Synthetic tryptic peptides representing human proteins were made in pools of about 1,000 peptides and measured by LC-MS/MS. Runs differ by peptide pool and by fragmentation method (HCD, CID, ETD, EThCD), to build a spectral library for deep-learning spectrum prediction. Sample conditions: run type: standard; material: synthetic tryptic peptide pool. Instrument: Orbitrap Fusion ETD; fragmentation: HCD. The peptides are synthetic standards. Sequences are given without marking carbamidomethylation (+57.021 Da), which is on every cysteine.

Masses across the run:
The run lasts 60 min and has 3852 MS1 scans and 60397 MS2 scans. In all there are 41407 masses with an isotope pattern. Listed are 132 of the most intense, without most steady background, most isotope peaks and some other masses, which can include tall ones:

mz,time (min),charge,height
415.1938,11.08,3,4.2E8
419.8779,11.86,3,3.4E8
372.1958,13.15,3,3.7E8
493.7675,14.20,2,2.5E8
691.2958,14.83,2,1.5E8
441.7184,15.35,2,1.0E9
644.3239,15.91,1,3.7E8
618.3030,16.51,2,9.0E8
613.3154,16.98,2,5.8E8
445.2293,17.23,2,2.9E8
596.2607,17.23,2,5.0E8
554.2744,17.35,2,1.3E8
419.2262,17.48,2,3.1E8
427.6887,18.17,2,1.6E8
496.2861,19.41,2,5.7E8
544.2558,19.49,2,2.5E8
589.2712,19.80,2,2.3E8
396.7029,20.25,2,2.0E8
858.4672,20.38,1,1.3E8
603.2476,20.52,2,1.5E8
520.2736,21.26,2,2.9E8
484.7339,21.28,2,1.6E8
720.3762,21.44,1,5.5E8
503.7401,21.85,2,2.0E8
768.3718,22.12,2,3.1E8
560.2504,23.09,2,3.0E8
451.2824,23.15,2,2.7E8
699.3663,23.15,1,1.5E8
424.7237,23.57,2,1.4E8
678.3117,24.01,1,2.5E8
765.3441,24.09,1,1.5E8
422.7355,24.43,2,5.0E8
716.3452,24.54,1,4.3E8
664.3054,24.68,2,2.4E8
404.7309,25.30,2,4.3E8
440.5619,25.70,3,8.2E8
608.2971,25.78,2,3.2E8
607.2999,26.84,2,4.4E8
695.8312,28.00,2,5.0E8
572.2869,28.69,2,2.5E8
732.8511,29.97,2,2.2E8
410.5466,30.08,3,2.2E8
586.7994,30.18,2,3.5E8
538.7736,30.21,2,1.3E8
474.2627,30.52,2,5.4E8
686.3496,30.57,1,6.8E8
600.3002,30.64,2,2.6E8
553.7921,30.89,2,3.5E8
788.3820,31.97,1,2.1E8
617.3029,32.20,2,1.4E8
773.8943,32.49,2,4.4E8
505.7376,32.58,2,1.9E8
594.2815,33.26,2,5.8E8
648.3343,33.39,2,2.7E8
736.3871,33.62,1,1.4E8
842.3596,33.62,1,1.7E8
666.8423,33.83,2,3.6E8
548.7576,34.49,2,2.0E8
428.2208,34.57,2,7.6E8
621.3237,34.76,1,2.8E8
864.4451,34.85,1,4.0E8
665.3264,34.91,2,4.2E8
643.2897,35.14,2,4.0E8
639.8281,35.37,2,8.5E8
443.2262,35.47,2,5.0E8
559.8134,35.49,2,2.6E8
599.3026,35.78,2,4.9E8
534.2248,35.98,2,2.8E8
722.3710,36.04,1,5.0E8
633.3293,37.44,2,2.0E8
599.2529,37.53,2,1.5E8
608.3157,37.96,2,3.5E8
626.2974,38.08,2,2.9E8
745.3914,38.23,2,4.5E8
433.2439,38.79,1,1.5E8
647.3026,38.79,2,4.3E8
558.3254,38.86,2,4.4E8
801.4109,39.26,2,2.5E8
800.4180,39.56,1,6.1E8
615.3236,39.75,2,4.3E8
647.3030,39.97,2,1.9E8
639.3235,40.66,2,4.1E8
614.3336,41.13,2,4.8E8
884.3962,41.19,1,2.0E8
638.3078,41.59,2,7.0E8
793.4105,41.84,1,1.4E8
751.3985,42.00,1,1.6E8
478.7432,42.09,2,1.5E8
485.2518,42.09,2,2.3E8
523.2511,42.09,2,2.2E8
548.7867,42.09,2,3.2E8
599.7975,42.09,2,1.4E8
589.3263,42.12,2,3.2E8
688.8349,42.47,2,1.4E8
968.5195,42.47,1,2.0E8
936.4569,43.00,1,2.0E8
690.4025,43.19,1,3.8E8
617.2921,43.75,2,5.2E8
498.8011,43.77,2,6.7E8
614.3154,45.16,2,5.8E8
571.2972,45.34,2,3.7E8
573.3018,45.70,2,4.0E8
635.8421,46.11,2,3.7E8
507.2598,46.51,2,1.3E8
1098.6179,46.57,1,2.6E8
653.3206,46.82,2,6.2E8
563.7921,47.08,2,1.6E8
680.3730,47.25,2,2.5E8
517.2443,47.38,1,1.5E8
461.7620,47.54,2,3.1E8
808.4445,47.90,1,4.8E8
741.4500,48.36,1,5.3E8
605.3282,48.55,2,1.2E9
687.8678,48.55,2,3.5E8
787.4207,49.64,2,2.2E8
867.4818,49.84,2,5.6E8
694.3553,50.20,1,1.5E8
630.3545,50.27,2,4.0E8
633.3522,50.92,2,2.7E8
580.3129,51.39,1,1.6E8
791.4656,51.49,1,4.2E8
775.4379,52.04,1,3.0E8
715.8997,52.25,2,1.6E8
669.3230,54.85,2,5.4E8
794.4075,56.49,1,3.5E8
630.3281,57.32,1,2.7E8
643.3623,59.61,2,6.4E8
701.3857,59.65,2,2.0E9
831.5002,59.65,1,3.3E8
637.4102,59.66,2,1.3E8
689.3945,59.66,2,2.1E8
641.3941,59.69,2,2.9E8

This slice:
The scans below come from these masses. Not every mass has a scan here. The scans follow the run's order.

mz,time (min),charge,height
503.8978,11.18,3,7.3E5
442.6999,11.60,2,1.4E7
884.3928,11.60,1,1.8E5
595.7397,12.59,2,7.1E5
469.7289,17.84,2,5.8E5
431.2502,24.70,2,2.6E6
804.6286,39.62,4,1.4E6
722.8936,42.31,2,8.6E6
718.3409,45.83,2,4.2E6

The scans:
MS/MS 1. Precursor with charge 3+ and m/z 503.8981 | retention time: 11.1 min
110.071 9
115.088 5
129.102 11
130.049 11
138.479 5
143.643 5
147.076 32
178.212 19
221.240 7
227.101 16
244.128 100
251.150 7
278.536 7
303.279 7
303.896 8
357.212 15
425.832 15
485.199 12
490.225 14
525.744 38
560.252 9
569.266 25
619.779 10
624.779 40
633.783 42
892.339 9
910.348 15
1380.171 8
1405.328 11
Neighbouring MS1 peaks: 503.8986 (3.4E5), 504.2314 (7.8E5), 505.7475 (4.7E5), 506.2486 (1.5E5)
Peak labels:
y1	147.076
y2	244.128
b3	357.212
b9^2+	490.225
b10^2+	525.744
b11^2+	569.266
b12^2+	633.783
y1-NH3	130.049
y2-NH3	227.101
b11-H2O^2+	560.252
b12-H2O^2+	624.779
immonium H	110.071
Peptide call: KEVPGEHSDASEPQ
ID confidence: very likely

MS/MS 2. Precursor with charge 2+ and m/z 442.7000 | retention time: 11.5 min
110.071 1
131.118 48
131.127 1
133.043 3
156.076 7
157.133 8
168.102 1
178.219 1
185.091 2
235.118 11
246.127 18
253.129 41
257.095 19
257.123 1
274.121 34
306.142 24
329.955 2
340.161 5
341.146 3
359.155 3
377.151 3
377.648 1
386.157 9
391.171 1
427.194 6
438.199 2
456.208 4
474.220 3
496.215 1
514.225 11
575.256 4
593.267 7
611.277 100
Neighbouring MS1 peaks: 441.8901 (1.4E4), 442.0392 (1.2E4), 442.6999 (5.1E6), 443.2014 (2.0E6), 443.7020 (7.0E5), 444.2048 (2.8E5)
Peak labels:
y1	156.076
y2	253.129
y3	340.161
y4	427.194
y5	514.225
y6	611.277
y6^2+	306.142
y7^2+	386.157
b2	274.121
y2-H2O	235.118
y5-H2O	496.215
y6-H2O	593.267
y7-H2O^2+	377.151
a2	246.127
internal-PS	185.091
internal-PSSS	359.155
internal-PSSSP	456.208
immonium H	110.071
immonium C(cam)	133.043
Peptide call: LCPSSSPH
ID confidence: near certain

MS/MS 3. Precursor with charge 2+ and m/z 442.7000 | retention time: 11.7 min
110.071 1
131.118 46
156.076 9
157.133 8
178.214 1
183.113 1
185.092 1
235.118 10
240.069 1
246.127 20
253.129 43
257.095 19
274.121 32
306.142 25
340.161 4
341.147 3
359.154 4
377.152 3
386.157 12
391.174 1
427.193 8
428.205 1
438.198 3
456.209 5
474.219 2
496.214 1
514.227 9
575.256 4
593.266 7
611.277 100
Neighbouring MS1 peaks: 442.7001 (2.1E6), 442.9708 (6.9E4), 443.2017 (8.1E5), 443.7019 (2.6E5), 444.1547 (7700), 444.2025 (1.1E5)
Same precursor as scan 2 and at about the same time. Recurring here: that scan's y1, y2, y3, y4, y5, y6, y6^2+ and y7^2+.
Peak labels:
y1	156.076
y2	253.129
y3	340.161
y4	427.193
y5	514.227
y6	611.277
y6^2+	306.142
y7^2+	386.157
b2	274.121
y2-H2O	235.118
y5-H2O	496.214
y6-H2O	593.266
y7-H2O^2+	377.152
a2	246.127
internal-PS	185.092
internal-PSSS	359.154
internal-PSSSP	456.209
immonium H	110.071
Peptide call: LCPSSSPH
ID confidence: near certain

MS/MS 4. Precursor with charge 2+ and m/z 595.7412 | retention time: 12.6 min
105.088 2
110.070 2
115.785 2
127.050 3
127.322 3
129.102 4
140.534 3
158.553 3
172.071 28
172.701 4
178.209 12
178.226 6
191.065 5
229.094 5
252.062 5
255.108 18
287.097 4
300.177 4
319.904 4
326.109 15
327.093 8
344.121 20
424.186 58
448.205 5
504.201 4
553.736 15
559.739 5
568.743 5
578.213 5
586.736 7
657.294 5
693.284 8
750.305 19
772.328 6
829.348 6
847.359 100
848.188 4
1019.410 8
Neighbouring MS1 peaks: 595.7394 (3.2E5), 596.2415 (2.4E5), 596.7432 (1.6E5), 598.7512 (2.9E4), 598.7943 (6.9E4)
Peak labels:
y2	191.065
y4	448.205
y7	693.284
y8	750.305
y9	847.359
y9^2+	424.186
y11	1019.410
b2	172.071
b3	229.094
b4	344.121
y9-H2O	829.348
b4-H2O	326.109
b4-NH3	327.093
prec-H2O^2+	586.736
internal-NGD	287.097
Peptide call: GNGDPGGGMEKDG
ID confidence: near certain

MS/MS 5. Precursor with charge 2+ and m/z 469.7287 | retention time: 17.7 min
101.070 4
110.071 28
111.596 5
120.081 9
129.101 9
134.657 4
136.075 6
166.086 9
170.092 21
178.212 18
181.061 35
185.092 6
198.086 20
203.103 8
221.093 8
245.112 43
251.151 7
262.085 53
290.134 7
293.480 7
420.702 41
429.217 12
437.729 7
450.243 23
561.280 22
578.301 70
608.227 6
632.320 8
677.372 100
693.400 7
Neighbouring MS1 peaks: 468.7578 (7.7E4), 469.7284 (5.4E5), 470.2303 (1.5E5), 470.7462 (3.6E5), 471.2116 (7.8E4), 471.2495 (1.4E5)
Peak labels:
y1	166.086
y3	450.243
y4	578.301
y5	677.372
b2	262.085
y4-NH3	561.280
b2-CH4SO	198.086
prec-CH4SO^2+	437.729
immonium Q	101.070
immonium F	120.081
Peptide call: NM[Oxidation]VQRQF
ID confidence: near certain

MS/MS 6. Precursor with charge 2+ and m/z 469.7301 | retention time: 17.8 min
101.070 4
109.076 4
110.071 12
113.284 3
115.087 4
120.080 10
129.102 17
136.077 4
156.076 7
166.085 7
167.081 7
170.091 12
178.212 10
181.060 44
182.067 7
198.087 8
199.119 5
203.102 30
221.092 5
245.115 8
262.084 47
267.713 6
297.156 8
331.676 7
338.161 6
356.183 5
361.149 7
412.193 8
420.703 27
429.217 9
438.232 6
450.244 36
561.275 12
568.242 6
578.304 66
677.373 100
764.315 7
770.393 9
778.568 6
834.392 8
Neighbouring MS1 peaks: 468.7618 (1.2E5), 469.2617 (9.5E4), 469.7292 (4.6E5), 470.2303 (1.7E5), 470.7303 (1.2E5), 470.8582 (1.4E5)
Same precursor as scan 5 and at about the same time. Shared peaks include scan 5's b2, y1, y3, y4 and y5.
Peak labels:
y1	166.085
y3	450.244
y4	578.304
y5	677.373
b2	262.084
b3	361.149
y4-NH3	561.275
b2-CH4SO	198.087
b3-CH4SO	297.156
immonium Q	101.070
immonium F	120.080
Peptide call: NM[Oxidation]VQRQF
ID confidence: near certain

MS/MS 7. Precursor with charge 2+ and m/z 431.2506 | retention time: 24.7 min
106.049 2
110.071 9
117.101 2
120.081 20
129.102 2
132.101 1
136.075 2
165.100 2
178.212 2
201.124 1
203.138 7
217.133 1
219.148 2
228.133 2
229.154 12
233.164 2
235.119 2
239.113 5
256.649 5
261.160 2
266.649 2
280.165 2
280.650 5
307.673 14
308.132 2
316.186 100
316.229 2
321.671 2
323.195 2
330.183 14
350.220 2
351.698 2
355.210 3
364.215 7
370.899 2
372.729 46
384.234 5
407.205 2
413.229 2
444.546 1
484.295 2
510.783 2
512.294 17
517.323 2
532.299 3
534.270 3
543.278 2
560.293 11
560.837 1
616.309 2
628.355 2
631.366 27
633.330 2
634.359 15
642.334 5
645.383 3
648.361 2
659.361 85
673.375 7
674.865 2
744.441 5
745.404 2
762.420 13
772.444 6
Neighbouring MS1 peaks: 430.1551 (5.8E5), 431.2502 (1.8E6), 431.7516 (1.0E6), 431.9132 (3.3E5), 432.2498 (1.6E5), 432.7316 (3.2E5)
Peak labels:
y2	203.138
y5	634.359
y6	762.420
b2	228.133
b3	384.234
b4	512.294
b4^2+	256.649
b5	659.361
b5^2+	330.183
b6	772.444
y6-NH3	745.404
b5-NH3	642.334
b5-NH3^2+	321.671
a4	484.295
a5	631.366
internal-QRQF	560.293
immonium F	120.081
Peptide call: VQRQFIA
ID confidence: near certain

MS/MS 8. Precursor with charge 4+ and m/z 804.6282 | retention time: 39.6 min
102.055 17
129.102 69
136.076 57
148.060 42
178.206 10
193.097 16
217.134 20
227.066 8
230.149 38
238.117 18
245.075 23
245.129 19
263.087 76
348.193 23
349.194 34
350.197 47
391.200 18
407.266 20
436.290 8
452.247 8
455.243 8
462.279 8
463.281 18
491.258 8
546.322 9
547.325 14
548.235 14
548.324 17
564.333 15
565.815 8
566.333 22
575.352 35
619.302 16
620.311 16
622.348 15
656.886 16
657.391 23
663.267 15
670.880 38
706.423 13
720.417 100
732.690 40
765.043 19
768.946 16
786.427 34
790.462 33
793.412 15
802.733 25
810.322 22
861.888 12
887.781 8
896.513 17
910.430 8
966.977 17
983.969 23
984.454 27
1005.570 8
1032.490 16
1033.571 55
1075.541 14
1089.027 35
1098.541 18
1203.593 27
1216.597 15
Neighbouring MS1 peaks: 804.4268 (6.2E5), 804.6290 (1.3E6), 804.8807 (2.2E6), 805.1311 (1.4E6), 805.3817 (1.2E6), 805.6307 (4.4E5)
Peak labels:
y1	148.060
y2	263.087
y7	810.322
b11^2+	619.302
b19^2+	1098.541
b19^3+	732.690
b20^3+	765.043
b21^2+	1203.593
b21^3+	802.733
b24^3+	887.781
y2-H2O	245.075
b6-H2O^2+	348.193
b18-H2O^2+	1032.490
internal-PTGYE	548.235
internal-PTGYED	663.267
immonium E	102.055
immonium Y	136.076
Peptide call: KPFPWGDGNHTLFHNPHVNPLPTGYEDE
ID confidence: very likely

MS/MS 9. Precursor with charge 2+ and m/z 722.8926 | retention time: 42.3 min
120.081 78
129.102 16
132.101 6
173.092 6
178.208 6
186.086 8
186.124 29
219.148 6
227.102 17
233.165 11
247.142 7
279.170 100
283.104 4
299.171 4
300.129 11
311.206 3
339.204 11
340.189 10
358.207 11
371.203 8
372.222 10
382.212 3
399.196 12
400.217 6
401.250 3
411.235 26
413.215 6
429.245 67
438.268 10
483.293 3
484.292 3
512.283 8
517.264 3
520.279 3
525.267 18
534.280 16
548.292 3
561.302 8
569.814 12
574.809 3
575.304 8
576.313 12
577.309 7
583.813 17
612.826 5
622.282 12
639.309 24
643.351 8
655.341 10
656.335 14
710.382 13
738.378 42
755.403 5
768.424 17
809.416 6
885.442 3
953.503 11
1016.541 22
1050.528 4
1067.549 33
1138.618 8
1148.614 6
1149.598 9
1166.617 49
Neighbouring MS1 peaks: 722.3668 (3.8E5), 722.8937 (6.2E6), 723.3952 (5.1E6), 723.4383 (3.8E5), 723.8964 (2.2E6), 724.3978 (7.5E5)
Peak labels:
y1	132.101
y2	279.170
y9	1016.541
b2	186.124
b4	358.207
b5	429.245
b7	655.341
b8	768.424
b10	953.503
b11	1067.549
b11^2+	534.280
b12	1166.617
b12^2+	583.813
b5-H2O	411.235
b11-NH3	1050.528
b11-H2O^2+	525.267
b12-H2O	1148.614
b12-NH3	1149.598
b12-H2O^2+	574.809
b12-NH3^2+	575.304
a5	401.250
a12	1138.618
internal-TA	173.092
internal-GQ	186.086
internal-VF-CO	219.148
internal-PE	227.102
internal-VF	247.142
internal-LGQ	299.171
internal-GQN	300.129
internal-PEL	340.189
internal-KTAA	372.222
internal-GQNV	399.196
internal-LGQN	413.215
internal-PELGQN	639.309
immonium F	120.081
Peptide call: GKTAAPELGQNVFI
ID confidence: near certain

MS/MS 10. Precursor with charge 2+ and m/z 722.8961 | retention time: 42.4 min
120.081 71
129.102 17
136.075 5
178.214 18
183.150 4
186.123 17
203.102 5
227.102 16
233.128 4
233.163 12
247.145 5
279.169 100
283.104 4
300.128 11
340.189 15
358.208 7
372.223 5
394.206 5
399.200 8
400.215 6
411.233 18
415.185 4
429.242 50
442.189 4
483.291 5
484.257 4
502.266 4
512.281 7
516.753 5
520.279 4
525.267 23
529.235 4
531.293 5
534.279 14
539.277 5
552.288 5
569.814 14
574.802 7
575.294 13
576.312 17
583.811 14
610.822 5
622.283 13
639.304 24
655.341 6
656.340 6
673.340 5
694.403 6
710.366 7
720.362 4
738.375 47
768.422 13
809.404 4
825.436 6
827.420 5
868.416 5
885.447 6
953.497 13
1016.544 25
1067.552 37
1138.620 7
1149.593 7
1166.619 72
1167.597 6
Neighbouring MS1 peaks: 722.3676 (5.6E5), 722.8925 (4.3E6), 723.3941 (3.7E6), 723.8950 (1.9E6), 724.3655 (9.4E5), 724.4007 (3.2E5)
The same precursor as scan 9 and at about the same time. The peaks in common include scan 9's b8, b10, b11, b11^2+, b12, b12^2+, y2 and y9.
Peak labels:
y2	279.169
y9	1016.544
b2	186.123
b4	358.208
b5	429.242
b7	655.341
b8	768.422
b9	825.436
b10	953.497
b11	1067.552
b11^2+	534.279
b12	1166.619
b12^2+	583.811
b5-H2O	411.233
b11-H2O^2+	525.267
b12-NH3	1149.593
b12-H2O^2+	574.802
b12-NH3^2+	575.294
a12	1138.620
internal-PE	227.102
internal-VF	247.145
internal-GQN	300.128
internal-KTAA	372.223
internal-GQNV	399.200
immonium F	120.081
Peptide call: GKTAAPELGQNVFI
ID confidence: near certain

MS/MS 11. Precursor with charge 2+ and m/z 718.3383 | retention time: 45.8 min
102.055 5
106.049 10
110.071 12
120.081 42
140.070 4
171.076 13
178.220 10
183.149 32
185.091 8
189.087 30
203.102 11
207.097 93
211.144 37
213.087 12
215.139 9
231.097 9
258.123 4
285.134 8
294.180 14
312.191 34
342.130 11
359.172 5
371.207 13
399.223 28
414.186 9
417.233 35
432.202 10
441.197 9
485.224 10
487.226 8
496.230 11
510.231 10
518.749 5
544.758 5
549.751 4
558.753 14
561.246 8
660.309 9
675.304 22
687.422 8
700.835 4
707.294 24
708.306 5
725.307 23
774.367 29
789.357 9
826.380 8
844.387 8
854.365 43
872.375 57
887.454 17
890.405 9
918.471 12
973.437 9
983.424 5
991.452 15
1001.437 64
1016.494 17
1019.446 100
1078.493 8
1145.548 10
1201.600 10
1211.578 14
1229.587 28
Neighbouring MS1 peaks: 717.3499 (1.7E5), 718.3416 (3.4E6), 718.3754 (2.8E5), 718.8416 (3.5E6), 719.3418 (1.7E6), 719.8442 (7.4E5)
Peak labels:
y1	106.049
y2	207.097
y4	417.233
b2	231.097
b6	725.307
b7	872.375
b8	1019.446
b8^2+	510.231
b9^2+	558.753
b10	1229.587
y2-H2O	189.087
y4-H2O	399.223
b2-H2O	213.087
b3-H2O	342.130
b4-H2O	441.197
b6-H2O	707.294
b7-H2O	854.365
b8-H2O	1001.437
b9-H2O^2+	549.751
b10-H2O	1211.578
a1	102.055
a2	203.102
a7	844.387
a8	991.452
internal-PL-CO	183.149
internal-PL	211.144
internal-LT	215.139
internal-HF	285.134
internal-PLT-H2O	294.180
internal-PLT	312.191
internal-HFF	432.202
internal-EHFF	561.246
immonium H	110.071
immonium F	120.081
Peptide call: ETEVEHFFPLTS
ID confidence: near certain

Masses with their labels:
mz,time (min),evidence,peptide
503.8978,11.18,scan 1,KEVPGEHSDASEPQ
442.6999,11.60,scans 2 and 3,LCPSSSPH
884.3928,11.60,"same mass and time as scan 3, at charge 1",LCPSSSPH
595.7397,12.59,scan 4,GNGDPGGGMEKDG
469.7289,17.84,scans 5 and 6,NM[Oxidation]VQRQF
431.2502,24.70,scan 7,VQRQFIA
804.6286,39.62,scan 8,KPFPWGDGNHTLFHNPHVNPLPTGYEDE
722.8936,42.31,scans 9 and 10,GKTAAPELGQNVFI
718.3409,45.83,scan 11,ETEVEHFFPLTS